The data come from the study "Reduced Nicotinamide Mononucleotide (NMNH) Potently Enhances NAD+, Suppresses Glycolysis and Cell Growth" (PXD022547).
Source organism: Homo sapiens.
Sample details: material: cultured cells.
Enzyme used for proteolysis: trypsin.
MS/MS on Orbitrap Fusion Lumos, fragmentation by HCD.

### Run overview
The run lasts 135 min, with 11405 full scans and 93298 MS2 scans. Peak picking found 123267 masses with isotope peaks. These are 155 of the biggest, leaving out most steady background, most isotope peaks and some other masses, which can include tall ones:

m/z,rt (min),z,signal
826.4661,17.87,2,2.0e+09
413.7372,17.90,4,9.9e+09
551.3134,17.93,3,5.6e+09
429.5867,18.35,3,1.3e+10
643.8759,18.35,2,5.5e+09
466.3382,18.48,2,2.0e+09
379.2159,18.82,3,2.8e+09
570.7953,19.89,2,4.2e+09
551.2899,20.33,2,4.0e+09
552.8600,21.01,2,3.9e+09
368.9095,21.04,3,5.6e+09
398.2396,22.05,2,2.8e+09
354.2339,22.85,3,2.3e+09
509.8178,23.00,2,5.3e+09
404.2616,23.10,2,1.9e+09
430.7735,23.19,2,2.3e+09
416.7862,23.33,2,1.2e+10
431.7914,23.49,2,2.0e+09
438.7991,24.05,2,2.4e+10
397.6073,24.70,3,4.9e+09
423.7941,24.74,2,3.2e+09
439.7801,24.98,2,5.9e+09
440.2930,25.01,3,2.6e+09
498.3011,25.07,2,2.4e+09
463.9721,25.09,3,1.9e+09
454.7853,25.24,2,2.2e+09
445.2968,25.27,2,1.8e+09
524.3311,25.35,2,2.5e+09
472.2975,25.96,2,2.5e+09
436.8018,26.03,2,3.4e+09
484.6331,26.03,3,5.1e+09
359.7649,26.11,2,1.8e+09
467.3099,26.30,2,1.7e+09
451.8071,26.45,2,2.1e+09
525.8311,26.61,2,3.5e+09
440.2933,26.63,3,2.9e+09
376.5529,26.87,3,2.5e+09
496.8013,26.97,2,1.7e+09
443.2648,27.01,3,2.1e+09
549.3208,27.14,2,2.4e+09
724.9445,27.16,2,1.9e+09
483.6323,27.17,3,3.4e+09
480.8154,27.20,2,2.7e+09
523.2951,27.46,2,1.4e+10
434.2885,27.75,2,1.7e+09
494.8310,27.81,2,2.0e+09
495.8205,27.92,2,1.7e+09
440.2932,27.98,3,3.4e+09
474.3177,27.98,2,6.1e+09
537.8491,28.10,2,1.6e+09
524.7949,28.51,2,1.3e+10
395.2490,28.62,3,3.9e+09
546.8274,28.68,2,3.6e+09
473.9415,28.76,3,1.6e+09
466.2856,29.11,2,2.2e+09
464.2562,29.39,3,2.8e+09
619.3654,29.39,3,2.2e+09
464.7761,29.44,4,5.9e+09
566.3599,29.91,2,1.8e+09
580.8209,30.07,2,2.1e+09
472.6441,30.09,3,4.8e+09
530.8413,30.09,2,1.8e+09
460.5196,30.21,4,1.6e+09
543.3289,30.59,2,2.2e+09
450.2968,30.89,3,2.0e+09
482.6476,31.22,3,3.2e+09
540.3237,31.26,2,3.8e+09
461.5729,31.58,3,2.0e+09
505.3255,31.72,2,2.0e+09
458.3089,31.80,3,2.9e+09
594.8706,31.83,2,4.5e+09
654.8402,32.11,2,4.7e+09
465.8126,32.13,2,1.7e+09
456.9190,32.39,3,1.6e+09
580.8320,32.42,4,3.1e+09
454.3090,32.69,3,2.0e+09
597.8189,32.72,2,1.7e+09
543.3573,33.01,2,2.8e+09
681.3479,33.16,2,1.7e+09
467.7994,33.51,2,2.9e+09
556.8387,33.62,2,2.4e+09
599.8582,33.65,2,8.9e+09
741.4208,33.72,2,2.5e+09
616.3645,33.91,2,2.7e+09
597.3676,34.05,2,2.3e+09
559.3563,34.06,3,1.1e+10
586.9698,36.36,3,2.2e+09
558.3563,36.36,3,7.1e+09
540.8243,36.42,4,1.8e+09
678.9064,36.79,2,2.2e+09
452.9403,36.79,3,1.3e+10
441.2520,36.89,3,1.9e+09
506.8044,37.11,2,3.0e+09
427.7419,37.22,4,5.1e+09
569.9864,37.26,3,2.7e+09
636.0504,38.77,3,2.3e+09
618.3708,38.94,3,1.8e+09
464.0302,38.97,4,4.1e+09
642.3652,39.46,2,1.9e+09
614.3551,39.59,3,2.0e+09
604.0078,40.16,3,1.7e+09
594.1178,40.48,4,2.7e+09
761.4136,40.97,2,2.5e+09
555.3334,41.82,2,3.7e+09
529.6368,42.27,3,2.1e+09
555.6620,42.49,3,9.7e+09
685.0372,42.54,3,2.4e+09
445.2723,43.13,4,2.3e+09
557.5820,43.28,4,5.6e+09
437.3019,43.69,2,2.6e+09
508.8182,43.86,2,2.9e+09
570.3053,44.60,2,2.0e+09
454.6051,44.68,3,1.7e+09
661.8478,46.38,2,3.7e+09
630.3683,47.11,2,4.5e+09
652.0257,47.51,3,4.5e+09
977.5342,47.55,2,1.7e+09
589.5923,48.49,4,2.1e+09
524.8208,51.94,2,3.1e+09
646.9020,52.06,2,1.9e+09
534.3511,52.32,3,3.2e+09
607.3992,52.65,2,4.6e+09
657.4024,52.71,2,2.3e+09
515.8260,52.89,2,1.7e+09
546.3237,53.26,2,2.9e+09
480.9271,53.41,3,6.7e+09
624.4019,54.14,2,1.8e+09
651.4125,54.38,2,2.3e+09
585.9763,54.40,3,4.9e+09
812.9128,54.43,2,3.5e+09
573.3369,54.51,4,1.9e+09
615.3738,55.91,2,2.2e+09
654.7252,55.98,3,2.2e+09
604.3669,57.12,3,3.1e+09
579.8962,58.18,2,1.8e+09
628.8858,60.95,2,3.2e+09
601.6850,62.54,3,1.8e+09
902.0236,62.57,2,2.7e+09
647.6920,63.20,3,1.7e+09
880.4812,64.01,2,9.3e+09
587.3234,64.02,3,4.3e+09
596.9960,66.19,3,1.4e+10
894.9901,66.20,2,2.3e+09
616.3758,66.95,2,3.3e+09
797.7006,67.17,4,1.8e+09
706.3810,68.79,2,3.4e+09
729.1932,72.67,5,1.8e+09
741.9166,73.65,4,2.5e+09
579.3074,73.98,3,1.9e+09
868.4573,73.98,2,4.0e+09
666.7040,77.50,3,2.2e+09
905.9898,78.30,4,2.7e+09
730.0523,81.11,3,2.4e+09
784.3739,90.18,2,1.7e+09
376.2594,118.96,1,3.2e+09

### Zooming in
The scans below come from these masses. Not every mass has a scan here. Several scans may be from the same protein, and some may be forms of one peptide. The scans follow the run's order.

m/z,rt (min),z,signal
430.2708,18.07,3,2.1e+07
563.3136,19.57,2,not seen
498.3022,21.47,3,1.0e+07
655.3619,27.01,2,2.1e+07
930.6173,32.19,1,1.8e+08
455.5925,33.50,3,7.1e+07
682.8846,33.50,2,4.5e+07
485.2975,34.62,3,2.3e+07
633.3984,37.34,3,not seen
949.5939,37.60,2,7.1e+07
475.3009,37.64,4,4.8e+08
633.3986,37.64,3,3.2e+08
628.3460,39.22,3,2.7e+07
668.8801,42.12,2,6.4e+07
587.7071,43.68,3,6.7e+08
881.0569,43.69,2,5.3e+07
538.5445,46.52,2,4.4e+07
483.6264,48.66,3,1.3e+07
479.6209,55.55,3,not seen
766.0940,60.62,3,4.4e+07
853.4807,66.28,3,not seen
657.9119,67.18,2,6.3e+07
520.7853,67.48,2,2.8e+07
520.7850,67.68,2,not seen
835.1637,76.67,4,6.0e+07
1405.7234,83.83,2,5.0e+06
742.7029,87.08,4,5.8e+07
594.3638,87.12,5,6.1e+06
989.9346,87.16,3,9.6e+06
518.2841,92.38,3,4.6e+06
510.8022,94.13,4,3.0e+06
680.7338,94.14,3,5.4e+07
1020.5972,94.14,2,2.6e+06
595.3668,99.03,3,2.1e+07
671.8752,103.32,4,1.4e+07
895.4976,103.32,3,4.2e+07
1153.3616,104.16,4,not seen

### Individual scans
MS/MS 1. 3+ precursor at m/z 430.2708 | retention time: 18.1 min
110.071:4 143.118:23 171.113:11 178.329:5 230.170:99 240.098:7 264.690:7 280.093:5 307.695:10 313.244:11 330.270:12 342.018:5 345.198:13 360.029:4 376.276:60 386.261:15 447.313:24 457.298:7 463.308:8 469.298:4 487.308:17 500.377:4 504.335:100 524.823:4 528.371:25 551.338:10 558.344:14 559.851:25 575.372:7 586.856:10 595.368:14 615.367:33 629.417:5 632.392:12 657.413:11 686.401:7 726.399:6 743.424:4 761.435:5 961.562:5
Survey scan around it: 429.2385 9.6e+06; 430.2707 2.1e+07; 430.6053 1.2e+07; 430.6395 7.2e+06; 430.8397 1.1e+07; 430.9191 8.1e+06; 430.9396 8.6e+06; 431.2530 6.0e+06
Possible sequences:
1) VAK[TMT6plex]EQGAK[TMT6plex] | confident
Protein: 4-trimethylaminobutyraldehyde dehydrogenase (ALDH9A1, P49189)
Fragment matches: [(376.276, "y1 +K[TMT6plex]"), (447.313, "y2 +A"), (504.335, "y3 +G"), (632.392, "y4 +Q"), (761.435, "y5 +E"), (559.851, "y6++ +K[TMT6plex]"), (595.368, "y7++ +A"), (171.113, "b2 +VA"), (528.371, "b3 +K[TMT6plex]"), (264.690, "b3++"), (657.413, "b4 +E"), (487.308, "y3-NH3"), (615.367, "y4-NH3"), (743.424, "y5-H2O"), (551.338, "y6-NH3++"), (586.856, "y7-NH3++"), (143.118, "a2"), (500.377, "a3"), (629.417, "a4"), (558.344, "internal AK[TMT6plex]E"), (686.401, "internal AK[TMT6plex]EQ"), (230.170, "cleaved tag")]

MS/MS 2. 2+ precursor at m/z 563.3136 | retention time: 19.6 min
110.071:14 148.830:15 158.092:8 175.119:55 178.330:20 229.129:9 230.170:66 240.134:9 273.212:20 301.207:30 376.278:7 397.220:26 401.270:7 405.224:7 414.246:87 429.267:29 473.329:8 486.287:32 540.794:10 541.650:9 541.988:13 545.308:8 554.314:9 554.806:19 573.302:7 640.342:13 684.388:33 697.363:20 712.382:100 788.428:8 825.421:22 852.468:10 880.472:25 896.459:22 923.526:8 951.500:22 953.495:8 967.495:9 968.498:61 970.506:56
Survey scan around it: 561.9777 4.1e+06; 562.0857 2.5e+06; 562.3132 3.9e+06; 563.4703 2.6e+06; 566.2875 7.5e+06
Possible sequences:
1) [TMT6plex]-AQGPEPAAR | confident
Protein: Codanin-1 (CDAN1, Q8IWY9)
Fragment matches: [(175.119, "y1 +R"), (414.246, "y4 +PAA"), (640.342, "y6 +PE"), (697.363, "y7 +G"), (825.421, "y8 +Q"), (301.207, "b1 +[TMT6plex]-A"), (429.267, "b2 +Q"), (486.287, "b3 +G"), (712.382, "b5 +PE"), (880.472, "b7 +PA"), (158.092, "y1-NH3"), (229.129, "y2-NH3"), (397.220, "y4-NH3"), (273.212, "a1"), (401.270, "a2"), (684.388, "a5"), (554.314, "precursor-H2O++"), (554.806, "precursor-NH3++"), (240.134, "internal PAA"), (230.170, "cleaved tag")]

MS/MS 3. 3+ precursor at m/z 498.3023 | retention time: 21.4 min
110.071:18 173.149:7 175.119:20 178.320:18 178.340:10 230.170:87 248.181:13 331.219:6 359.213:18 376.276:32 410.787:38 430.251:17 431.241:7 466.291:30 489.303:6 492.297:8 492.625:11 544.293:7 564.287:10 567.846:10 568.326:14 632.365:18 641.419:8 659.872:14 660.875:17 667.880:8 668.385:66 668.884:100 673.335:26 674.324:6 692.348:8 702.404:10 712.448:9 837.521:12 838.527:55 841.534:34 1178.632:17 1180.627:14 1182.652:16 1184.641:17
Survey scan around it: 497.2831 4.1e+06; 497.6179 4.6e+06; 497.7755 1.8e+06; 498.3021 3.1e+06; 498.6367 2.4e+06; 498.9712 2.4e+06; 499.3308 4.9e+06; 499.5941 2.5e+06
Possible sequences:
1) [TMT6plex]-EAQDSK[TMT6plex]K[TMT6plex] | fairly confident
Protein: NADH dehydrogenase [ubiquinone] 1 alpha subcomplex subunit 10, mitochondrial (NDUFA10, O95299)
Fragment matches: [(376.276, "y1 +K[TMT6plex]"), (410.787, "y3++ +SK[TMT6plex]"), (567.846, "y6++ +AQD"), (359.213, "b1 +[TMT6plex]-E"), (430.251, "b2 +A"), (673.335, "b4 +QD"), (331.219, "a1"), (492.297, "precursor-H2O+++"), (492.625, "precursor-NH3+++"), (230.170, "cleaved tag")]

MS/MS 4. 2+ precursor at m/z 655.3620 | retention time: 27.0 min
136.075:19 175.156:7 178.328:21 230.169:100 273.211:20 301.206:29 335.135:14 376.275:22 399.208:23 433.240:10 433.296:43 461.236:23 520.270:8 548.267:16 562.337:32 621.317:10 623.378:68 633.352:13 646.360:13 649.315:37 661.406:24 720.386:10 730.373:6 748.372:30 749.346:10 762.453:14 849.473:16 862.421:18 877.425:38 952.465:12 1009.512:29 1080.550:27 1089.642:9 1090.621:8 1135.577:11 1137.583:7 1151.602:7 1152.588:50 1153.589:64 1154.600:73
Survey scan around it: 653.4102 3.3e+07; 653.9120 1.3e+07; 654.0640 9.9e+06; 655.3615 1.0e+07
Possible sequences:
1) [TMT6plex]-AC[Carbamidomethyl]STVEGK[TMT6plex] | confident
Protein: BRCA1-A complex subunit RAP80 (UIMC1, Q96RL1)
Fragment matches: [(376.275, "y1 +K[TMT6plex]"), (433.296, "y2 +G"), (562.337, "y3 +E"), (661.406, "y4 +V"), (762.453, "y5 +T"), (1009.512, "y7 +C[Carbamidomethyl]S"), (301.206, "b1 +[TMT6plex]-A"), (461.236, "b2 +C[Carbamidomethyl]"), (548.267, "b3 +S"), (649.315, "b4 +T"), (877.425, "b6 +VE"), (730.373, "b5-H2O"), (273.211, "a1"), (433.240, "a2"), (520.270, "a3"), (621.317, "a4"), (646.360, "precursor-H2O++"), (230.169, "cleaved tag")]

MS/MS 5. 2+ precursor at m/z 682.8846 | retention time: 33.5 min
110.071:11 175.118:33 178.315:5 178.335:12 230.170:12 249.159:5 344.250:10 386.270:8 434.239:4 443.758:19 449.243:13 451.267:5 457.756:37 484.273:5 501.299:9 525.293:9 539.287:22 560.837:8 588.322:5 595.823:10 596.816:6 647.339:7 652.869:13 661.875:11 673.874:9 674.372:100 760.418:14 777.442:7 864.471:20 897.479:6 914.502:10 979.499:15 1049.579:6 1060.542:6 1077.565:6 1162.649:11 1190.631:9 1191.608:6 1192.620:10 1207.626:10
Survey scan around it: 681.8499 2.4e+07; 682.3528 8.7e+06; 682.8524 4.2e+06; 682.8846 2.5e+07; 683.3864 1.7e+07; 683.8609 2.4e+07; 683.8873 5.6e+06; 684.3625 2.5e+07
Possible sequences:
1) [TMT6plex]-RDYLHYIR | confident
Protein: Small ribosomal subunit protein uS17 (RPS11, P62280)
Fragment matches: [(175.118, "y1 +R"), (451.267, "y3 +YI"), (588.322, "y4 +H"), (864.471, "y6 +YL"), (979.499, "y7 +D"), (386.270, "b1 +[TMT6plex]-R"), (501.299, "b2 +D"), (777.442, "b4 +YL"), (914.502, "b5 +H"), (457.756, "b5++"), (1077.565, "b6 +Y"), (539.287, "b6++"), (595.823, "b7++ +I"), (434.239, "y3-NH3"), (484.273, "b2-NH3"), (647.339, "b3-NH3"), (760.418, "b4-NH3"), (897.479, "b5-NH3"), (449.243, "b5-NH3++"), (1060.542, "b6-NH3"), (673.874, "precursor-H2O++"), (674.372, "precursor-NH3++"), (110.071, "H immonium"), (230.170, "cleaved tag")]

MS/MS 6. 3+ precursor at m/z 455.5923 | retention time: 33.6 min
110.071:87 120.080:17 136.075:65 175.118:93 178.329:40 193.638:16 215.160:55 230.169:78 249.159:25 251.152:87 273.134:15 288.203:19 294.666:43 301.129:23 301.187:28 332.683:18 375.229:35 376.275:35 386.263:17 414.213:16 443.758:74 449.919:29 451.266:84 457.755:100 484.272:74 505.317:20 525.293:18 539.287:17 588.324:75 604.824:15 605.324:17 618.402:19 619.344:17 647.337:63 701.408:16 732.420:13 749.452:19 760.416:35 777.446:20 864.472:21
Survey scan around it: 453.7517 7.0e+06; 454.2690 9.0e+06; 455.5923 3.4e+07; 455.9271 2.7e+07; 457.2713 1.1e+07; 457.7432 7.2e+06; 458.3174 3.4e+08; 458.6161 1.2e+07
The same neutral mass as scan 5, in a different charge state and at about the same time. Recurring here: scan 5's b4, b5++, b6++, y1, y3, y4 and y6.
Possible sequences:
1) [TMT6plex]-RDYLHYIR | confident
Protein: Small ribosomal subunit protein uS17 (RPS11, P62280)
Fragment matches: [(175.118, "y1 +R"), (288.203, "y2 +I"), (451.266, "y3 +Y"), (588.324, "y4 +H"), (294.666, "y4++"), (701.408, "y5 +L"), (864.472, "y6 +Y"), (193.638, "b1++ +[TMT6plex]-R"), (251.152, "b2++ +D"), (332.683, "b3++ +Y"), (777.446, "b4 +L"), (457.755, "b5++ +H"), (539.287, "b6++ +Y"), (484.272, "b2-NH3"), (647.337, "b3-NH3"), (760.416, "b4-NH3"), (749.452, "a4"), (449.919, "precursor-NH3+++"), (273.134, "internal HY-CO"), (301.129, "internal HY"), (414.213, "internal YLH"), (110.071, "H immonium"), (136.075, "Y immonium"), (230.169, "cleaved tag")]

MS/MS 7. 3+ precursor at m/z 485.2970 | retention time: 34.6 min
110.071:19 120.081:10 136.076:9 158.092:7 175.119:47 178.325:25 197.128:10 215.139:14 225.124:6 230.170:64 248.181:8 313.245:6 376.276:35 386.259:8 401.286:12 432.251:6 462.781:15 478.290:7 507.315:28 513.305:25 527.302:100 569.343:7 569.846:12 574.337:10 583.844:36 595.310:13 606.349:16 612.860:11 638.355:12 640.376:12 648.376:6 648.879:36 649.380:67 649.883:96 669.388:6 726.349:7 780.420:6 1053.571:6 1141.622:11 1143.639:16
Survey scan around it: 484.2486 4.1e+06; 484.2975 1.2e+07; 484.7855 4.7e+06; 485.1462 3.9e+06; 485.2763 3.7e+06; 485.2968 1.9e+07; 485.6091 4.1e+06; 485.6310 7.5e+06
Possible sequences:
1) [TMT6plex]-SK[TMT6plex]SYELIR | confident
Protein: Inositol-tetrakisphosphate 1-kinase (ITPK1, Q13572)
Fragment matches: [(175.119, "y1 +R"), (401.286, "y3 +LI"), (780.420, "y6 +SYE"), (569.343, "y7++ +K[TMT6plex]"), (462.781, "b4++"), (527.302, "b5++ +E"), (583.844, "b6++ +L"), (158.092, "y1-NH3"), (513.305, "y4-NH3"), (136.076, "Y immonium"), (230.170, "cleaved tag")]

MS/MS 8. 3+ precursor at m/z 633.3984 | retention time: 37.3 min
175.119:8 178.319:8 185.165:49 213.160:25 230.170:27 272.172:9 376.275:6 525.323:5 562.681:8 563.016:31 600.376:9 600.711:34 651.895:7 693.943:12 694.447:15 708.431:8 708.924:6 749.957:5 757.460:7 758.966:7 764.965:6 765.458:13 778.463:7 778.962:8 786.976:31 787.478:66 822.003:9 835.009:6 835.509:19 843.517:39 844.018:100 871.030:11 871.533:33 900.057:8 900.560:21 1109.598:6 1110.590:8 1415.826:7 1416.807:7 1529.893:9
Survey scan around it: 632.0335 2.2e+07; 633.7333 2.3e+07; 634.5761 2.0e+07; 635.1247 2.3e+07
Possible sequences:
1) VLLGETGK[TMT6plex]EK[TMT6plex]LPR | confident
Protein: Small ribosomal subunit protein uS17 (RPS11, P62280)
Fragment matches: [(175.119, "y1 +R"), (272.172, "y2 +P"), (693.943, "y8++"), (786.976, "y10++ +GE"), (843.517, "y11++ +L"), (562.681, "y11+++"), (900.057, "y12++ +L"), (600.376, "y12+++"), (213.160, "b2 +VL"), (749.957, "y9-NH3++"), (778.463, "y10-NH3++"), (835.009, "y11-NH3++"), (185.165, "a2"), (230.170, "cleaved tag"), (694.447, "y8++ isotope"), (778.962, "y10-NH3++ isotope")]

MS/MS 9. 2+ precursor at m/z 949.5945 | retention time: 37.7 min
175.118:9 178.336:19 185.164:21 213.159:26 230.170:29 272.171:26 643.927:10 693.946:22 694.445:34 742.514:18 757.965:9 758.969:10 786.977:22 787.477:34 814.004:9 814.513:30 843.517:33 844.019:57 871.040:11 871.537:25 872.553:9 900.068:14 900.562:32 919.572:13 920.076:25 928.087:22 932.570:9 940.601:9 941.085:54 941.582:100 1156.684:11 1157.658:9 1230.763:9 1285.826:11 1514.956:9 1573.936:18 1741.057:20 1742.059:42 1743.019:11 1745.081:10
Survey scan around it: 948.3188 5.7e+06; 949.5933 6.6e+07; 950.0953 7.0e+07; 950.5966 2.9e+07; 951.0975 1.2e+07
Same neutral mass as scan 8, in a different charge state and at about the same time. Shared peaks include that scan's b2, y1, y2, y8++, y10++, y11++ and y12++.
Possible sequences:
1) VLLGETGK[TMT6plex]EK[TMT6plex]LPR | confident
Protein: Small ribosomal subunit protein uS17 (RPS11, P62280)
Fragment matches: [(175.118, "y1 +R"), (272.171, "y2 +P"), (742.514, "y4 +K[TMT6plex]L"), (1285.826, "y7 +GK[TMT6plex]E"), (693.946, "y8++ +T"), (786.977, "y10++ +GE"), (843.517, "y11++ +L"), (900.068, "y12++ +L"), (213.159, "b2 +VL"), (1156.684, "b9"), (814.004, "b11++ +K[TMT6plex]L"), (185.164, "a2"), (940.601, "precursor-H2O++"), (941.085, "precursor-NH3++"), (230.170, "cleaved tag"), (694.445, "y8++ isotope"), (787.477, "y10++ isotope"), (844.019, "y11++ isotope"), (941.582, "precursor-NH3++ isotope")]

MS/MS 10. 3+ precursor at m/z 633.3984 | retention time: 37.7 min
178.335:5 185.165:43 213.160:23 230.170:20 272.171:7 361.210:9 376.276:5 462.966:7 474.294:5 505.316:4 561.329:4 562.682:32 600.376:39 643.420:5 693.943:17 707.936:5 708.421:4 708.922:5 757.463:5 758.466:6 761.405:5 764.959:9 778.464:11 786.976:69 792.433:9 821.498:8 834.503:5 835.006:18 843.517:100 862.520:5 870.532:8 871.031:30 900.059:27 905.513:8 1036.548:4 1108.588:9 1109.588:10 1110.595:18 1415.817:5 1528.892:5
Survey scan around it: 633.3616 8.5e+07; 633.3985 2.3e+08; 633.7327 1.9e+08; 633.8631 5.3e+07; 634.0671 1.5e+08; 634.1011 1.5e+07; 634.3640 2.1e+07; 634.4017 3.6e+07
The same precursor as scan 8 and at about the same time. Shared peaks include that scan's b2, y2, y8++, y10++, y11++, y11+++, y12++ and y12+++.
Possible sequences:
1) VLLGETGK[TMT6plex]EK[TMT6plex]LPR | confident
Protein: Small ribosomal subunit protein uS17 (RPS11, P62280)
Fragment matches: [(272.171, "y2 +PR"), (643.420, "y7++"), (693.943, "y8++ +T"), (758.466, "y9++ +E"), (786.976, "y10++ +G"), (843.517, "y11++ +L"), (562.682, "y11+++"), (900.059, "y12++ +L"), (600.376, "y12+++"), (213.160, "b2 +VL"), (757.463, "b10++"), (778.464, "y10-NH3++"), (835.006, "y11-NH3++"), (505.316, "b8-H2O++"), (185.165, "a2"), (230.170, "cleaved tag")]

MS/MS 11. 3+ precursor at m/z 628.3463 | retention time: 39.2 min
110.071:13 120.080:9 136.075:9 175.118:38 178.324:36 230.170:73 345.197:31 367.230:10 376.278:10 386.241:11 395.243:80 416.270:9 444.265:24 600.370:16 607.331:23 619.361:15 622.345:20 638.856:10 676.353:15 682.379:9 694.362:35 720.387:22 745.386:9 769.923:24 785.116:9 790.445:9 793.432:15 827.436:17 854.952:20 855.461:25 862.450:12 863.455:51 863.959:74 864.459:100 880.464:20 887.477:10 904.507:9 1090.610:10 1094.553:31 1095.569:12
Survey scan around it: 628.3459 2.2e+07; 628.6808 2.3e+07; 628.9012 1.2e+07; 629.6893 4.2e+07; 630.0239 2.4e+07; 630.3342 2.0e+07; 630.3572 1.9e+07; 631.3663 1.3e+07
Possible sequences:
1) [TMT6plex]-DVYSVSVDQK[TMT6plex]ER | confident
Protein: Protein DPCD (DPCD, Q9BVM2)
Fragment matches: [(175.118, "y1 +R"), (395.243, "y4++ +QK[TMT6plex]E"), (904.507, "y5 +D"), (1090.610, "y7 +SV"), (638.856, "y9++ +SV"), (720.387, "y10++ +Y"), (769.923, "y11++ +V"), (345.197, "b1 +[TMT6plex]-D"), (444.265, "b2 +V"), (607.331, "b3 +Y"), (694.362, "b4 +S"), (793.432, "b5 +V"), (880.464, "b6 +S"), (1094.553, "b8 +VD"), (790.445, "b10++ +QK[TMT6plex]"), (854.952, "b11++ +E"), (386.241, "y4-H2O++"), (887.477, "y5-NH3"), (676.353, "b4-H2O"), (862.450, "b6-H2O"), (416.270, "a2"), (622.345, "precursor-H2O+++"), (136.075, "Y immonium"), (230.170, "cleaved tag"), (855.461, "b11++ isotope")]

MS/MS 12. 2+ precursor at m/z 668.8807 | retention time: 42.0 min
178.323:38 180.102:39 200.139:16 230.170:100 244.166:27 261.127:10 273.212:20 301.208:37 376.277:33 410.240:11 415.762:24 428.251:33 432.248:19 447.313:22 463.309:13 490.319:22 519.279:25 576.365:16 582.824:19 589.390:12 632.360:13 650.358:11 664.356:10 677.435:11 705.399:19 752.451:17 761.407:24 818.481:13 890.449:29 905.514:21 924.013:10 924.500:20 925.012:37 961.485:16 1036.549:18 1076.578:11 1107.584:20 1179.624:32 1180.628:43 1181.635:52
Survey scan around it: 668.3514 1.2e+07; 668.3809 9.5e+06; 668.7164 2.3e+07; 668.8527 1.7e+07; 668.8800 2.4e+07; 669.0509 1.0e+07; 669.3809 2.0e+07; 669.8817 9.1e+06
Possible sequences:
1) [TMT6plex]-AMSLEEAK[TMT6plex] | confident
Protein: U3 small nucleolar RNA-associated protein 14 homolog A (UTP14A, Q9BVJ6) (or a close relative)
Fragment matches: [(376.277, "y1 +K[TMT6plex]"), (447.313, "y2 +A"), (705.399, "y4 +EE"), (818.481, "y5 +L"), (905.514, "y6 +S"), (1036.549, "y7 +M"), (301.208, "b1 +[TMT6plex]-A"), (432.248, "b2 +M"), (519.279, "b3 +S"), (632.360, "b4 +L"), (761.407, "b5 +E"), (890.449, "b6 +E"), (961.485, "b7 +A"), (273.212, "a1"), (230.170, "cleaved tag")]

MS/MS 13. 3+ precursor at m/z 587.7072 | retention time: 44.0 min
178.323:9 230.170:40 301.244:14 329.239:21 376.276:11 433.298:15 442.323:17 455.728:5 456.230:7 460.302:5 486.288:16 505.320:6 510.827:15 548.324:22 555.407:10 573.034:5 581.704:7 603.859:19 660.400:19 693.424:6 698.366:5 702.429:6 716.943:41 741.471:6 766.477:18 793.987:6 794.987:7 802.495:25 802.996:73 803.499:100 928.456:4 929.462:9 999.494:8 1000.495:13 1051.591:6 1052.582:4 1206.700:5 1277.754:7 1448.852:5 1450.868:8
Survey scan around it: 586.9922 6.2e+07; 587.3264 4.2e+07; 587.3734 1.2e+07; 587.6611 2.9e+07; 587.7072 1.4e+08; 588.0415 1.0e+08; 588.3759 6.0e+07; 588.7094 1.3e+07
Possible sequences:
1) [TMT6plex]-VLLGETGK[TMT6plex]EK[TMT6plex] | confident
Protein: Small ribosomal subunit protein uS17 (RPS11, P62280)
Fragment matches: [(376.276, "y1 +K[TMT6plex]"), (505.320, "y2 +E"), (460.302, "y4++ +GK[TMT6plex]"), (510.827, "y5++ +T"), (1206.700, "y7 +GE"), (603.859, "y7++"), (660.400, "y8++ +L"), (716.943, "y9++ +L"), (329.239, "b1 +[TMT6plex]-V"), (442.323, "b2 +L"), (555.407, "b3 +L"), (741.471, "b5 +GE"), (693.424, "b9++"), (301.244, "a1"), (581.704, "precursor-H2O+++"), (230.170, "cleaved tag")]

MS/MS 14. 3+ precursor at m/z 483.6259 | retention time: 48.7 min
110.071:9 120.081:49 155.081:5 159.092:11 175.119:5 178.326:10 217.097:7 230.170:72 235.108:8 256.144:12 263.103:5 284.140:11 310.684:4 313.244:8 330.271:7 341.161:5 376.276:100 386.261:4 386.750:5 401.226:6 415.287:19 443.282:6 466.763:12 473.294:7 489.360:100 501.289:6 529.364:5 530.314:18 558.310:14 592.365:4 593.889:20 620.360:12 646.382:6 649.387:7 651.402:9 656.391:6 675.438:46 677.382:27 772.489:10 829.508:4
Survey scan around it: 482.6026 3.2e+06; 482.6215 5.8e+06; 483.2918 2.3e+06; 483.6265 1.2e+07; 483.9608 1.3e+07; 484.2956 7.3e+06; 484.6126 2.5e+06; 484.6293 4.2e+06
Possible sequences:
1) FDK[TMT6plex]GPWLK[TMT6plex] | confident
Protein: NADH dehydrogenase [ubiquinone] 1 alpha subcomplex subunit 10, mitochondrial (NDUFA10, O95299)
Fragment matches: [(376.276, "y1 +K[TMT6plex]"), (489.360, "y2 +L"), (675.438, "y3 +W"), (772.489, "y4 +P"), (386.750, "y4++"), (829.508, "y5 +G"), (593.889, "y6++ +K[TMT6plex]"), (651.402, "y7++ +D"), (263.103, "b2 +FD"), (620.360, "b3 +K[TMT6plex]"), (310.684, "b3++"), (677.382, "b4 +G"), (235.108, "a2"), (592.365, "a3"), (649.387, "a4"), (155.081, "internal GP"), (256.144, "internal PW-CO"), (284.140, "internal PW"), (341.161, "internal GPW"), (415.287, "internal K[TMT6plex]G"), (473.294, "internal DK[TMT6plex]"), (530.314, "internal DK[TMT6plex]G"), (120.081, "F immonium"), (159.092, "W immonium"), (230.170, "cleaved tag")]

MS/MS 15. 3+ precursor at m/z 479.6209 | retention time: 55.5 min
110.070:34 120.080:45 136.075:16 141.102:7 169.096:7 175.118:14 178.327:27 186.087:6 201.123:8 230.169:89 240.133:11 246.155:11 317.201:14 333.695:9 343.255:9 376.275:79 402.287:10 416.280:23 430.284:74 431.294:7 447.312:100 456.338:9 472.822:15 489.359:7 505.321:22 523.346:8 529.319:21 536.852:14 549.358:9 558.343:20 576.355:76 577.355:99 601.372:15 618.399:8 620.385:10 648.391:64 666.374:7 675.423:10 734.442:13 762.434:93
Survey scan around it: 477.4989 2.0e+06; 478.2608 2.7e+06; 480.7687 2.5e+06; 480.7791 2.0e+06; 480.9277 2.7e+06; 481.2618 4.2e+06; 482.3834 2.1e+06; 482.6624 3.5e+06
Possible sequences:
1) [TMT6plex]-SIFANVEAK[TMT6plex] | confident
Protein: WASH complex subunit 4 (WASHC4, Q2M389)
Fragment matches: [(376.275, "y1 +K[TMT6plex]"), (447.312, "y2 +A"), (576.355, "y3 +E"), (675.423, "y4 +V"), (317.201, "b1 +[TMT6plex]-S"), (430.284, "b2 +I"), (577.355, "b3 +F"), (648.391, "b4 +A"), (762.434, "b5 +N"), (558.343, "y3-H2O"), (402.287, "a2"), (549.358, "a3"), (734.442, "a5"), (186.087, "internal AN"), (120.080, "F immonium"), (230.169, "cleaved tag")]

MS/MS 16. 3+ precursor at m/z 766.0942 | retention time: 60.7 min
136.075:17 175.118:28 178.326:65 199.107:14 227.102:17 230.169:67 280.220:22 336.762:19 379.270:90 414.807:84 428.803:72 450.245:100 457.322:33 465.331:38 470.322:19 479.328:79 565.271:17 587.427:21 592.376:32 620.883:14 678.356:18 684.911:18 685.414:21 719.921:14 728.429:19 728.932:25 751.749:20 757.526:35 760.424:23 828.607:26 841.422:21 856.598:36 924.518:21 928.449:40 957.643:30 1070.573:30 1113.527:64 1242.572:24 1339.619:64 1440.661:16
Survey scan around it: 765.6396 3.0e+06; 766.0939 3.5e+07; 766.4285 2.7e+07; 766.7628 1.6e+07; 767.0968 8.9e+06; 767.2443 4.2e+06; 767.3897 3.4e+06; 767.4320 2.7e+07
Possible sequences:
1) [TMT6plex]-K[TMT6plex]LGVTPEGQSYLDQFR | confident
Protein: WASH complex subunit 4 (WASHC4, Q2M389)
Fragment matches: [(175.118, "y1 +R"), (450.245, "y3 +QF"), (565.271, "y4 +D"), (678.356, "y5 +L"), (841.422, "y6 +Y"), (928.449, "y7 +S"), (1113.527, "y9 +GQ"), (1242.572, "y10 +E"), (1339.619, "y11 +P"), (1440.661, "y12 +T"), (587.427, "b1 +[TMT6plex]-K[TMT6plex]"), (757.526, "b3 +LG"), (379.270, "b3++"), (856.598, "b4 +V"), (428.803, "b4++"), (957.643, "b5 +T"), (479.328, "b5++"), (592.376, "b7++ +PE"), (620.883, "b8++ +G"), (684.911, "b9++ +Q"), (728.429, "b10++ +S"), (470.322, "b5-H2O++"), (719.921, "b10-NH3++"), (828.607, "a4"), (760.424, "precursor-NH3+++"), (199.107, "internal TP"), (227.102, "internal PE"), (136.075, "Y immonium"), (230.169, "cleaved tag"), (685.414, "b9++ isotope"), (728.932, "b10++ isotope")]

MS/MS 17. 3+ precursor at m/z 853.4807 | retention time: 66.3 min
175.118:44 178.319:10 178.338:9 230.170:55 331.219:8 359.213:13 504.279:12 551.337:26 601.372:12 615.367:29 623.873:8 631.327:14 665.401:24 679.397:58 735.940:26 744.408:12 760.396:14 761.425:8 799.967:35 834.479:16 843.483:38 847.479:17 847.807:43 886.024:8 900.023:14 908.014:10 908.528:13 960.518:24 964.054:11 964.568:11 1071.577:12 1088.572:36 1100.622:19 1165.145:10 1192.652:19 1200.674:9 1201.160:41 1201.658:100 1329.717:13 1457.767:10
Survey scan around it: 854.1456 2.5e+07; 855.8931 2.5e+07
Possible sequences:
1) [TMT6plex]-EGSQLK[TMT6plex]QQIQSIQQSIER | confident
Protein: NHP2-like protein 1 (SNU13, P55769)
Fragment matches: [(175.118, "y1 +R"), (504.279, "y4 +SIE"), (760.396, "y6 +QQ"), (960.518, "y8 +SI"), (1088.572, "y9 +Q"), (1201.658, "y10 +I"), (1329.717, "y11 +Q"), (1457.767, "y12 +Q"), (908.014, "y13++ +K[TMT6plex]"), (964.568, "y14++ +L"), (1100.622, "y17++ +GSQ"), (359.213, "b1 +[TMT6plex]-E"), (631.327, "b4 +GSQ"), (744.408, "b5 +L"), (551.337, "b6++ +K[TMT6plex]"), (615.367, "b7++ +Q"), (679.397, "b8++ +Q"), (735.940, "b9++ +I"), (799.967, "b10++ +Q"), (843.483, "b11++ +S"), (900.023, "b12++ +I"), (964.054, "b13++ +Q"), (1192.652, "b17++"), (834.479, "b11-H2O++"), (331.219, "a1"), (847.479, "precursor-H2O+++"), (847.807, "precursor-NH3+++"), (230.170, "cleaved tag")]

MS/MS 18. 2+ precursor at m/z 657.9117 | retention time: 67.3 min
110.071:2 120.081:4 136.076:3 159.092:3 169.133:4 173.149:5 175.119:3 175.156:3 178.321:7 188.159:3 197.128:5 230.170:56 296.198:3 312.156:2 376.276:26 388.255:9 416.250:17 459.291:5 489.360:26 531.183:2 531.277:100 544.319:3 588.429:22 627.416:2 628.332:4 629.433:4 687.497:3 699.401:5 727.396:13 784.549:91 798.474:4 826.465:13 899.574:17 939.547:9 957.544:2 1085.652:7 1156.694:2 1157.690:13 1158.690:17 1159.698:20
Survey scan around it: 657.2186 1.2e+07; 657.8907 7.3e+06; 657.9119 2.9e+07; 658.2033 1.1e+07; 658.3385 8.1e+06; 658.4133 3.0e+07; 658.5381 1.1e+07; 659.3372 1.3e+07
Possible sequences:
1) [TMT6plex]-WDPVVLK[TMT6plex] | confident
Protein: U3 small nucleolar RNA-associated protein 14 homolog A (UTP14A, Q9BVJ6)
Fragment matches: [(376.276, "y1 +K[TMT6plex]"), (489.360, "y2 +L"), (588.429, "y3 +V"), (687.497, "y4 +V"), (784.549, "y5 +P"), (899.574, "y6 +D"), (416.250, "b1 +[TMT6plex]-W"), (531.277, "b2 +D"), (628.332, "b3 +P"), (727.396, "b4 +V"), (826.465, "b5 +V"), (939.547, "b6 +L"), (388.255, "a1"), (699.401, "a4"), (798.474, "a5"), (169.133, "internal PV-CO"), (197.128, "internal PV"), (296.198, "internal PVV"), (312.156, "internal DPV"), (159.092, "W immonium"), (230.170, "cleaved tag")]

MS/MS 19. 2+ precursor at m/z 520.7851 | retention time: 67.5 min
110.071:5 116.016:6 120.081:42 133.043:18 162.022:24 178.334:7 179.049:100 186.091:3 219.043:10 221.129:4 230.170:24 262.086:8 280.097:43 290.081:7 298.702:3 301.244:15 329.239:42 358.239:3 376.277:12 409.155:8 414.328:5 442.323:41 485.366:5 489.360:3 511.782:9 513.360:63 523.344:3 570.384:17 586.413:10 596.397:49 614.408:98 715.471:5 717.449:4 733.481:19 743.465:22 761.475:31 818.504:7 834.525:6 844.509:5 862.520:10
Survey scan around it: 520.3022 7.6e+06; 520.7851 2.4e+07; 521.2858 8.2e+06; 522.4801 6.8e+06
Possible sequences:
1) [TMT6plex]-VIATFTC[Carbamidomethyl] | confident
Protein: 4-trimethylaminobutyraldehyde dehydrogenase (ALDH9A1, P49189)
Fragment matches: [(179.049, "y1 +C[Carbamidomethyl]"), (280.097, "y2 +T"), (329.239, "b1 +[TMT6plex]-V"), (442.323, "b2 +I"), (513.360, "b3 +A"), (614.408, "b4 +T"), (761.475, "b5 +F"), (862.520, "b6 +T"), (262.086, "y2-H2O"), (409.155, "y3-H2O"), (596.397, "b4-H2O"), (743.465, "b5-H2O"), (844.509, "b6-H2O"), (301.244, "a1"), (414.328, "a2"), (485.366, "a3"), (586.413, "a4"), (733.481, "a5"), (834.525, "a6"), (511.782, "precursor-H2O++"), (120.081, "F immonium"), (133.043, "C(cam) immonium"), (230.170, "cleaved tag")]

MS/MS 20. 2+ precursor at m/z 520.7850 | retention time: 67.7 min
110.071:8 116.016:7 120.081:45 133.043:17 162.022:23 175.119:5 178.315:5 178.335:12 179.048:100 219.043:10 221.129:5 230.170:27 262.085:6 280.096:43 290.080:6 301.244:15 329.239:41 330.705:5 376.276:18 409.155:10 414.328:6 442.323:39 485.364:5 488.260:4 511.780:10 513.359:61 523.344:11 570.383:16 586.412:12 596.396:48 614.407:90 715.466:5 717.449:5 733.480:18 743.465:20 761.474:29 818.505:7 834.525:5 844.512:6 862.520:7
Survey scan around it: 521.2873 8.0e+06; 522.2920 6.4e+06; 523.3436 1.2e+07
The same precursor as scan 19 and at about the same time. The peaks in common include that scan's b1, b2, b3, b4, b5, b6, y1 and y2.
Possible sequences:
1) [TMT6plex]-VIATFTC[Carbamidomethyl] | confident
Protein: 4-trimethylaminobutyraldehyde dehydrogenase (ALDH9A1, P49189)
Fragment matches: [(179.048, "y1 +C[Carbamidomethyl]"), (280.096, "y2 +T"), (329.239, "b1 +[TMT6plex]-V"), (442.323, "b2 +I"), (513.359, "b3 +A"), (614.407, "b4 +T"), (761.474, "b5 +F"), (862.520, "b6 +T"), (262.085, "y2-H2O"), (409.155, "y3-H2O"), (596.396, "b4-H2O"), (743.465, "b5-H2O"), (844.512, "b6-H2O"), (301.244, "a1"), (414.328, "a2"), (485.364, "a3"), (586.412, "a4"), (733.480, "a5"), (834.525, "a6"), (511.780, "precursor-H2O++"), (120.081, "F immonium"), (133.043, "C(cam) immonium"), (230.170, "cleaved tag")]

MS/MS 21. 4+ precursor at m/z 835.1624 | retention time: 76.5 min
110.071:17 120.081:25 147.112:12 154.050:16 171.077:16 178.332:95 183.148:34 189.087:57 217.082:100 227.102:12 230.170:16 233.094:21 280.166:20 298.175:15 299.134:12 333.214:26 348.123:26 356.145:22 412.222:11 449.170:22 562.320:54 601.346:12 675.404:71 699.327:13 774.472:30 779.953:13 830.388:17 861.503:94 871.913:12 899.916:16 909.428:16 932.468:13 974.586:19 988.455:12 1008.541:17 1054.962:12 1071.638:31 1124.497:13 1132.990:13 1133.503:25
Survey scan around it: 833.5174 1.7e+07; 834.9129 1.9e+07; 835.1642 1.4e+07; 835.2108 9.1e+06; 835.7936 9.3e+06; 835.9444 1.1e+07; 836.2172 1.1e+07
Possible sequences: no reliable match

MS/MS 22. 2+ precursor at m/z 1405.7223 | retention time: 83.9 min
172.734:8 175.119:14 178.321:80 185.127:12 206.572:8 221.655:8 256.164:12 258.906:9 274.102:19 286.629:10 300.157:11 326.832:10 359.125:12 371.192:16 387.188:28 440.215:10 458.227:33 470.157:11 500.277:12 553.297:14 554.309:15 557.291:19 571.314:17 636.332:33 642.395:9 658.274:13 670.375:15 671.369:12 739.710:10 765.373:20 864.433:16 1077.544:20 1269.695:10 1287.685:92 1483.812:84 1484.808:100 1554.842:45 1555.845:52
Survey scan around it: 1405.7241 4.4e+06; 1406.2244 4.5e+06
Possible sequences: not identified

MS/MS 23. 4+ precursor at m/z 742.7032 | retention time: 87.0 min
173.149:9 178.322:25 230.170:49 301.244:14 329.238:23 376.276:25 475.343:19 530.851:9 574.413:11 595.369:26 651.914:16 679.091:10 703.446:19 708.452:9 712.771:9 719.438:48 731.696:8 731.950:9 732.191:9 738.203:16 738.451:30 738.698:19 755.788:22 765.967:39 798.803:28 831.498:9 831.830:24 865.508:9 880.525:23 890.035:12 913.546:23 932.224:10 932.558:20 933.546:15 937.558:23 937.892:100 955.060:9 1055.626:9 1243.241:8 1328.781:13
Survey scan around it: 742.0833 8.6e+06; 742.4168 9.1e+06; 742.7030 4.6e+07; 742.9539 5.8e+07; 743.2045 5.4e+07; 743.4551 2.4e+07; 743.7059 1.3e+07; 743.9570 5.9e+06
Possible sequences:
1) [TMT6plex]-VFVQK[TMT6plex]EILDK[TMT6plex]FTEEVVK[TMT6plex] | confident
Protein: 4-trimethylaminobutyraldehyde dehydrogenase (ALDH9A1, P49189)
Fragment matches: [(376.276, "y1 +K[TMT6plex]"), (475.343, "y2 +V"), (574.413, "y3 +V"), (933.546, "y6 +TEE"), (719.438, "y8++ +K[TMT6plex]F"), (890.035, "y11++ +ILD"), (831.498, "y15+++"), (880.525, "y16+++ +F"), (329.238, "b1 +[TMT6plex]-V"), (530.851, "b5++"), (595.369, "b6++ +E"), (651.914, "b7++ +I"), (708.452, "b8++ +L"), (765.967, "b9++ +D"), (679.091, "b11+++ +K[TMT6plex]F"), (712.771, "b12+++ +T"), (755.788, "b13+++ +E"), (798.803, "b14+++ +E"), (831.830, "b15+++ +V"), (301.244, "a1"), (738.203, "precursor-H2O++++"), (738.451, "precursor-NH3++++"), (230.170, "cleaved tag"), (738.698, "precursor-NH3++++ isotope")]

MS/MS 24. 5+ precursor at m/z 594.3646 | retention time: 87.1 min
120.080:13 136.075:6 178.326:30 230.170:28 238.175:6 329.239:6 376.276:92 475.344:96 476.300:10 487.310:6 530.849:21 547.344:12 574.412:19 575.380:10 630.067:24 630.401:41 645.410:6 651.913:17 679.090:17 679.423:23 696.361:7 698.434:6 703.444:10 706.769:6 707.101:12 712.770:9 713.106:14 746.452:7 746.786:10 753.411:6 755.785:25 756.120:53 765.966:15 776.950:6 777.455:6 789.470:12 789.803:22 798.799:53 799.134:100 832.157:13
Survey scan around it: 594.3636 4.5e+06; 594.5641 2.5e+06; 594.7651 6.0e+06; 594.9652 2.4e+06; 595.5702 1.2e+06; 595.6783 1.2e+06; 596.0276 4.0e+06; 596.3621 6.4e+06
The same neutral mass as scan 23, at another charge and at about the same time. Shared peaks include that scan's b9++, b11+++, b12+++, b13+++, b14+++, y1, y2 and y3.
Possible sequences:
1) [TMT6plex]-VFVQK[TMT6plex]EILDK[TMT6plex]FTEEVVK[TMT6plex] | confident
Protein: 4-trimethylaminobutyraldehyde dehydrogenase (ALDH9A1, P49189)
Fragment matches: [(376.276, "y1 +K[TMT6plex]"), (475.344, "y2 +V"), (238.175, "y2++"), (574.412, "y3 +V"), (776.950, "y9++"), (329.239, "b1 +[TMT6plex]-V"), (575.380, "b3 +FV"), (530.849, "b5++ +QK[TMT6plex]"), (651.913, "b7++ +EI"), (765.966, "b9++ +LD"), (630.067, "b10+++ +K[TMT6plex]"), (679.090, "b11+++ +F"), (712.770, "b12+++ +T"), (755.785, "b13+++ +E"), (798.799, "b14+++ +E"), (487.310, "internal K[TMT6plex]E"), (120.080, "F immonium"), (230.170, "cleaved tag"), (630.401, "b10+++ isotope"), (679.423, "b11+++ isotope"), (713.106, "b12+++ isotope"), (756.120, "b13+++ isotope"), (777.455, "y9++ isotope"), (799.134, "b14+++ isotope")]

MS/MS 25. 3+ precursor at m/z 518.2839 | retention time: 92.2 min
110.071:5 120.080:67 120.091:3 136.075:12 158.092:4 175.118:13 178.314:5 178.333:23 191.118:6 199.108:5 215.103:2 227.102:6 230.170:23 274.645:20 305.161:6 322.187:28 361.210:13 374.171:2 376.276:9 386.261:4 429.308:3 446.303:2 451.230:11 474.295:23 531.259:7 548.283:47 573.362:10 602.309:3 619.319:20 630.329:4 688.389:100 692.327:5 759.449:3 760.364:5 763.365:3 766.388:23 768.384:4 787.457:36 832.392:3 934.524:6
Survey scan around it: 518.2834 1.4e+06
Possible sequences:
1) [TMT6plex]-MLVDVFAPEFR | confident
Protein: WASH complex subunit 4 (WASHC4, Q2M389)
Fragment matches: [(175.118, "y1 +R"), (322.187, "y2 +F"), (451.230, "y3 +E"), (548.283, "y4 +P"), (274.645, "y4++"), (619.319, "y5 +A"), (766.388, "y6 +F"), (361.210, "b1 +[TMT6plex]-M"), (474.295, "b2 +L"), (573.362, "b3 +V"), (688.389, "b4 +D"), (787.457, "b5 +V"), (934.524, "b6 +F"), (158.092, "y1-NH3"), (305.161, "y2-NH3"), (531.259, "y4-NH3"), (446.303, "a2"), (199.108, "internal PE-CO"), (215.103, "internal VD"), (227.102, "internal PE"), (374.171, "internal PEF"), (120.080, "F immonium"), (230.170, "cleaved tag")]

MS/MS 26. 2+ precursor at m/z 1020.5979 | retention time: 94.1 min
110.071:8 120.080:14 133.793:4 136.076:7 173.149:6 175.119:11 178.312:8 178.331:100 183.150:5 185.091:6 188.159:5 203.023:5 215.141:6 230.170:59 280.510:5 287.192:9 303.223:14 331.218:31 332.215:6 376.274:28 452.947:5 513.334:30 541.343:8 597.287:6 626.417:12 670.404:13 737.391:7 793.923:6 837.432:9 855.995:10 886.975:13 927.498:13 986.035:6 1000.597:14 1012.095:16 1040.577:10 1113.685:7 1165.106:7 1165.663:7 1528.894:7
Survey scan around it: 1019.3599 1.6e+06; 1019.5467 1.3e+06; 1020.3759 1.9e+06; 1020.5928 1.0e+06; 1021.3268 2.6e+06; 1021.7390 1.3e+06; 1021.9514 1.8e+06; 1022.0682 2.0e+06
Possible sequences:
1) [TMT6plex]-TPLEQEIFNLLHK[TMT6plex] | confident
Protein: U3 small nucleolar RNA-associated protein 14 homolog A (UTP14A, Q9BVJ6) (or a close relative)
Fragment matches: [(376.274, "y1 +K[TMT6plex]"), (513.334, "y2 +H"), (626.417, "y3 +L"), (1113.685, "y7"), (331.218, "b1 +[TMT6plex]-T"), (927.498, "b6"), (1040.577, "b7 +I"), (303.223, "a1"), (597.287, "internal PLEQE"), (110.071, "H immonium"), (120.080, "F immonium"), (230.170, "cleaved tag")]

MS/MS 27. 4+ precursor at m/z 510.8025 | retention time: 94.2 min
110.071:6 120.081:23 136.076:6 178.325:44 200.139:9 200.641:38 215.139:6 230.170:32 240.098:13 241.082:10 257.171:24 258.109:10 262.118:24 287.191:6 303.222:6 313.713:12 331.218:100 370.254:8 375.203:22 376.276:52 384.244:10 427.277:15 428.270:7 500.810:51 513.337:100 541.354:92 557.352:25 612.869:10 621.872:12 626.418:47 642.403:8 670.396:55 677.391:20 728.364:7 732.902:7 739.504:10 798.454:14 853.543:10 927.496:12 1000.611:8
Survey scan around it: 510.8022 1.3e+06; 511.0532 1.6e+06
The same neutral mass as scan 26, in a different charge state and at about the same time. Recurring here: that scan's b1, b6, y1, y2 and y3.
Possible sequences:
1) [TMT6plex]-TPLEQEIFNLLHK[TMT6plex] | confident
Protein: U3 small nucleolar RNA-associated protein 14 homolog A (UTP14A, Q9BVJ6) (or a close relative)
Fragment matches: [(376.276, "y1 +K[TMT6plex]"), (513.337, "y2 +H"), (257.171, "y2++"), (626.418, "y3 +L"), (313.713, "y3++"), (739.504, "y4 +L"), (370.254, "y4++"), (853.543, "y5 +N"), (427.277, "y5++"), (1000.611, "y6 +F"), (500.810, "y6++"), (557.352, "y7++ +I"), (621.872, "y8++ +E"), (331.218, "b1 +[TMT6plex]-T"), (428.270, "b2 +P"), (541.354, "b3 +L"), (670.396, "b4 +E"), (798.454, "b5 +Q"), (927.496, "b6 +E"), (612.869, "y8-H2O++"), (677.391, "y9-NH3++"), (303.222, "a1"), (642.403, "a4"), (240.098, "internal EQ-H2O"), (258.109, "internal EQ"), (262.118, "internal FN"), (375.203, "internal IFN"), (110.071, "H immonium"), (120.081, "F immonium"), (230.170, "cleaved tag")]

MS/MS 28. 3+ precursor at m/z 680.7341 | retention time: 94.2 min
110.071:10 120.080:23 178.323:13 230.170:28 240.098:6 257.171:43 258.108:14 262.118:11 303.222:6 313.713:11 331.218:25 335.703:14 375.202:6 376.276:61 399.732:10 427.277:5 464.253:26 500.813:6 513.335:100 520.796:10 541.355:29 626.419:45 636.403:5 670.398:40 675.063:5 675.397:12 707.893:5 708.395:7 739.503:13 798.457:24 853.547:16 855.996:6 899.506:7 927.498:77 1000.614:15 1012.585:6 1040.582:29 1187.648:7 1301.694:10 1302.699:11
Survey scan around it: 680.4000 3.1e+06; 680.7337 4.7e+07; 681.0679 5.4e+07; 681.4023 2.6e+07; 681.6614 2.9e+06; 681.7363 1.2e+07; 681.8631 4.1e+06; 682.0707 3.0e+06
The same neutral mass as scan 27, at another charge and at about the same time. Recurring here: scan 27's y2++, y3, y3++, y4, y5, y5++, y6 and y6++.
Possible sequences:
1) [TMT6plex]-TPLEQEIFNLLHK[TMT6plex] | confident
Protein: U3 small nucleolar RNA-associated protein 14 homolog A (UTP14A, Q9BVJ6) (or a close relative)
Fragment matches: [(376.276, "y1 +K[TMT6plex]"), (513.335, "y2 +H"), (257.171, "y2++"), (626.419, "y3 +L"), (313.713, "y3++"), (739.503, "y4 +L"), (853.547, "y5 +N"), (427.277, "y5++"), (1000.614, "y6 +F"), (500.813, "y6++"), (331.218, "b1 +[TMT6plex]-T"), (541.355, "b3 +PL"), (670.398, "b4 +E"), (798.457, "b5 +Q"), (927.498, "b6 +E"), (1040.582, "b7 +I"), (1187.648, "b8 +F"), (1301.694, "b9 +N"), (303.222, "a1"), (899.506, "a6"), (1012.585, "a7"), (675.063, "precursor-NH3+++"), (240.098, "internal EQ-H2O"), (258.108, "internal EQ"), (262.118, "internal FN"), (375.202, "internal IFN"), (110.071, "H immonium"), (120.080, "F immonium"), (230.170, "cleaved tag"), (1302.699, "b9 isotope")]

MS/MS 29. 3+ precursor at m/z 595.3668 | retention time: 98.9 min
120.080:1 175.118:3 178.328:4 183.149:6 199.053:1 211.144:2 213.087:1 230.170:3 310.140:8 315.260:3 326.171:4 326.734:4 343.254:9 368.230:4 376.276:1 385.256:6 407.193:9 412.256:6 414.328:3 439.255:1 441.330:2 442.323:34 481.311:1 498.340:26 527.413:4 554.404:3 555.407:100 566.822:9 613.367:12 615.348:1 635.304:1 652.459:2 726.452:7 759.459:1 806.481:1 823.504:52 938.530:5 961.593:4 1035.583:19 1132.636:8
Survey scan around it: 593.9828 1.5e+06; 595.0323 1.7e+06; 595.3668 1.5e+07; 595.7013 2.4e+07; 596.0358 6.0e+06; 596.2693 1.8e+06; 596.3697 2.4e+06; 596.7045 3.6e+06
Possible sequences:
1) [TMT6plex]-LVLPPPDPLDLPLR | confident
Protein: Superkiller complex protein 2 (SKIC2, Q15477)
Fragment matches: [(175.118, "y1 +R"), (385.256, "y3 +PL"), (498.340, "y4 +L"), (613.367, "y5 +D"), (726.452, "y6 +L"), (823.504, "y7 +P"), (412.256, "y7++"), (938.530, "y8 +D"), (1035.583, "y9 +P"), (1132.636, "y10 +P"), (566.822, "y10++"), (615.348, "y11++ +P"), (343.254, "b1 +[TMT6plex]-L"), (442.323, "b2 +V"), (555.407, "b3 +L"), (652.459, "b4 +P"), (961.593, "b7 +PPD"), (368.230, "y3-NH3"), (481.311, "y4-NH3"), (806.481, "y7-NH3"), (315.260, "a1"), (414.328, "a2"), (527.413, "a3"), (183.149, "internal LP-CO"), (211.144, "internal LP"), (213.087, "internal PD"), (310.140, "internal PPD"), (326.171, "internal DPL"), (407.193, "internal PPPD"), (439.255, "internal PLDL"), (635.304, "internal PPDPLD"), (230.170, "cleaved tag")]

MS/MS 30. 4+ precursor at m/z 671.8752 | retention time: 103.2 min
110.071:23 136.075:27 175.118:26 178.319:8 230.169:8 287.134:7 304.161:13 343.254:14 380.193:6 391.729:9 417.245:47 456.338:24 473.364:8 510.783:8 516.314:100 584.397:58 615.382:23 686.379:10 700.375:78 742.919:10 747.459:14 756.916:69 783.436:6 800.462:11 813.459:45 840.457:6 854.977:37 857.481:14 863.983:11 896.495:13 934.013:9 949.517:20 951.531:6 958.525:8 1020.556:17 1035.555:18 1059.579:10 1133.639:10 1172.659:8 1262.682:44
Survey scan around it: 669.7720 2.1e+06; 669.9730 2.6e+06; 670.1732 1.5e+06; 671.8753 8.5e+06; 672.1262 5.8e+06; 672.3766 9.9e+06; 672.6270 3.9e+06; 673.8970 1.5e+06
Possible sequences:
1) [TMT6plex]-LLQYSDALEHLLTTGQGVVLER | confident
Protein: NADH dehydrogenase [ubiquinone] 1 alpha subcomplex subunit 10, mitochondrial (NDUFA10, O95299)
Fragment matches: [(175.118, "y1 +R"), (304.161, "y2 +E"), (417.245, "y3 +L"), (516.314, "y4 +V"), (615.382, "y5 +V"), (800.462, "y7 +QG"), (857.481, "y8 +G"), (958.525, "y9 +T"), (1059.579, "y10 +T"), (1172.659, "y11 +L"), (343.254, "b1 +[TMT6plex]-L"), (456.338, "b2 +L"), (584.397, "b3 +Q"), (747.459, "b4 +Y"), (949.517, "b6 +SD"), (1020.556, "b7 +A"), (1133.639, "b8 +L"), (1262.682, "b9 +E"), (700.375, "b10++ +H"), (756.916, "b11++ +L"), (813.459, "b12++ +L"), (863.983, "b13++ +T"), (1035.555, "b17++"), (287.134, "y2-NH3"), (783.436, "y7-NH3"), (391.729, "y7-H2O++"), (840.457, "y8-NH3"), (854.977, "b13-H2O++"), (934.013, "b15-H2O++"), (380.193, "internal LEH"), (110.071, "H immonium"), (136.075, "Y immonium"), (230.169, "cleaved tag")]

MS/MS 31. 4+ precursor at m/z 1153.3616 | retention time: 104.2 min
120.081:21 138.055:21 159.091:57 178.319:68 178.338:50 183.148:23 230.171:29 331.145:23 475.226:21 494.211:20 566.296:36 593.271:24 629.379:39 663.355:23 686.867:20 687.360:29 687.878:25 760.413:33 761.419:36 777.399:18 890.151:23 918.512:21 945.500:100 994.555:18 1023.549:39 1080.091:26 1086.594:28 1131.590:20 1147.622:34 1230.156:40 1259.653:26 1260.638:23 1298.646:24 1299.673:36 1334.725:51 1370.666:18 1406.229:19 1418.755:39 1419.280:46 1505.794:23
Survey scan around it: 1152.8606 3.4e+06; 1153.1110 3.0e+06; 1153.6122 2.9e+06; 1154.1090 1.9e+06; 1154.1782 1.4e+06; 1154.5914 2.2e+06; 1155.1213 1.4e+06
Possible sequences:
1) [TMT6plex]-SALGAMGQWQLEVGDPAPLGAGNLGPELIK[TMT6plex]ESN[Deamidated]ANPIFMR as its M+2 isotope | tentative
2) [TMT6plex]-SALGAMGQWQLEVGDPAPLGAGNLGPELIK[TMT6plex]ESNANPIFMR as its M+3 isotope | doubtful
3) [TMT6plex]-SALGAMGQWQLEVGDPAPLGAGNLGPELIK[TMT6plex]ESNAN[Deamidated]PIFMR as its M+2 isotope | doubtful
Protein: Protein DPCD (DPCD, Q9BVM2)
Fragment matches (first sequence): [(663.355, "y5"), (777.399, "y6 +N"), (1023.549, "y16++"), (1080.091, "y17++ +L"), (1334.725, "y23++"), (890.151, "y23+++"), (1418.755, "y25++ +PA"), (629.379, "b5"), (760.413, "b6 +M"), (945.500, "b8 +GQ"), (1131.590, "b9 +W"), (1259.653, "b10 +Q"), (120.081, "F immonium"), (159.091, "W immonium"), (230.171, "cleaved tag"), (761.419, "b6 isotope")]

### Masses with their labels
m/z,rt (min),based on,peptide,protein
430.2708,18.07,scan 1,VAK[TMT6plex]EQGAK[TMT6plex],ALDH9A1
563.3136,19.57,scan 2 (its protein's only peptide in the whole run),[TMT6plex]-AQGPEPAAR,CDAN1 (rests on one peptide)
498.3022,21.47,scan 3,[TMT6plex]-EAQDSK[TMT6plex]K[TMT6plex],NDUFA10
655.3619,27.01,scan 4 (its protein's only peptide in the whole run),[TMT6plex]-AC[Carbamidomethyl]STVEGK[TMT6plex],UIMC1 (rests on one peptide)
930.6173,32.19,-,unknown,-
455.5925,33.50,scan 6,[TMT6plex]-RDYLHYIR,RPS11
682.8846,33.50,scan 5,[TMT6plex]-RDYLHYIR,RPS11
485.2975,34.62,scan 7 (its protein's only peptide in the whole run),[TMT6plex]-SK[TMT6plex]SYELIR,ITPK1 (rests on one peptide)
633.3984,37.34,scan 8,VLLGETGK[TMT6plex]EK[TMT6plex]LPR,RPS11
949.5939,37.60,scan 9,VLLGETGK[TMT6plex]EK[TMT6plex]LPR,RPS11
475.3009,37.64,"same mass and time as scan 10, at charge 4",VLLGETGK[TMT6plex]EK[TMT6plex]LPR,RPS11
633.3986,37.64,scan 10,VLLGETGK[TMT6plex]EK[TMT6plex]LPR,RPS11
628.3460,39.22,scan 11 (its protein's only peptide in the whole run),[TMT6plex]-DVYSVSVDQK[TMT6plex]ER,DPCD (rests on one peptide)
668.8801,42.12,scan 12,[TMT6plex]-AMSLEEAK[TMT6plex],UTP14A (or a close relative)
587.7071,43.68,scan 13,[TMT6plex]-VLLGETGK[TMT6plex]EK[TMT6plex],RPS11
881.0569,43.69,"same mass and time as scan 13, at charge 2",[TMT6plex]-VLLGETGK[TMT6plex]EK[TMT6plex],RPS11
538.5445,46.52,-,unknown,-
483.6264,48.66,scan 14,FDK[TMT6plex]GPWLK[TMT6plex],NDUFA10
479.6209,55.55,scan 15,[TMT6plex]-SIFANVEAK[TMT6plex],WASHC4
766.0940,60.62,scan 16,[TMT6plex]-K[TMT6plex]LGVTPEGQSYLDQFR,WASHC4
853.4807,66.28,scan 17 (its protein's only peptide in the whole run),[TMT6plex]-EGSQLK[TMT6plex]QQIQSIQQSIER,SNU13 (rests on one peptide)
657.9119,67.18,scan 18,[TMT6plex]-WDPVVLK[TMT6plex],UTP14A
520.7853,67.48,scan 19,[TMT6plex]-VIATFTC[Carbamidomethyl],ALDH9A1
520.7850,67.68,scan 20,[TMT6plex]-VIATFTC[Carbamidomethyl],ALDH9A1
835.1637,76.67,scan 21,unknown,-
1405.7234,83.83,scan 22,unknown,-
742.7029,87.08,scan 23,[TMT6plex]-VFVQK[TMT6plex]EILDK[TMT6plex]FTEEVVK[TMT6plex],ALDH9A1
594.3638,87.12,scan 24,[TMT6plex]-VFVQK[TMT6plex]EILDK[TMT6plex]FTEEVVK[TMT6plex],ALDH9A1
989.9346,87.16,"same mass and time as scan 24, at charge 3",[TMT6plex]-VFVQK[TMT6plex]EILDK[TMT6plex]FTEEVVK[TMT6plex],ALDH9A1
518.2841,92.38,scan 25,[TMT6plex]-MLVDVFAPEFR,WASHC4
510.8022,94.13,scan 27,[TMT6plex]-TPLEQEIFNLLHK[TMT6plex],UTP14A (or a close relative)
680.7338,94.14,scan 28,[TMT6plex]-TPLEQEIFNLLHK[TMT6plex],UTP14A (or a close relative)
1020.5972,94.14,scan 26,[TMT6plex]-TPLEQEIFNLLHK[TMT6plex],UTP14A (or a close relative)
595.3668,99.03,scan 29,[TMT6plex]-LVLPPPDPLDLPLR,SKIC2
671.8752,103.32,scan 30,[TMT6plex]-LLQYSDALEHLLTTGQGVVLER,NDUFA10
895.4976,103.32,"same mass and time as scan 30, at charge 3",[TMT6plex]-LLQYSDALEHLLTTGQGVVLER,NDUFA10
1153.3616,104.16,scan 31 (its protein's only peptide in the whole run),[TMT6plex]-SALGAMGQWQLEVGDPAPLGAGNLGPELIK[TMT6plex]ESN[Deamidated]ANPIFMR as its M+2 isotope (uncertain),DPCD (rests on one peptide)

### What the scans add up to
- Scans 1, 19, 20, 23 and 24: 3 peptides of 4-trimethylaminobutyraldehyde dehydrogenase (ALDH9A1, P49189). These scans cover residues 39-45, 294-310 and 345-352 of its 494 residues.
- Scans 3, 14 and 30: 3 peptides of NADH dehydrogenase [ubiquinone] 1 alpha subcomplex subunit 10, mitochondrial (NDUFA10, O95299). These scans cover residues 140-161, 262-268 and 278-285 of its 355 residues.
- Scans 5, 6, 8, 9, 10 and 13: 3 peptides of Small ribosomal subunit protein uS17 (RPS11, P62280). These scans cover residues 23-35 and 90-97 of its 158 residues.
- Scans 11 and 31: 2 peptides of Protein DPCD (DPCD, Q9BVM2). These scans cover residues 56-95 and 114-125 of its 203 residues.
- Scans 12, 18, 26, 27 and 28: 3 peptides of U3 small nucleolar RNA-associated protein 14 homolog A (UTP14A, Q9BVJ6). These scans cover residues 144-150, 182-194 and 214-221 of its 771 residues. 2 of the peptides could also come from a close relative.
- Scans 15, 16 and 25: 3 peptides of WASH complex subunit 4 (WASHC4, Q2M389). These scans cover residues 294-302, 898-913 and 993-1003 of its 1173 residues.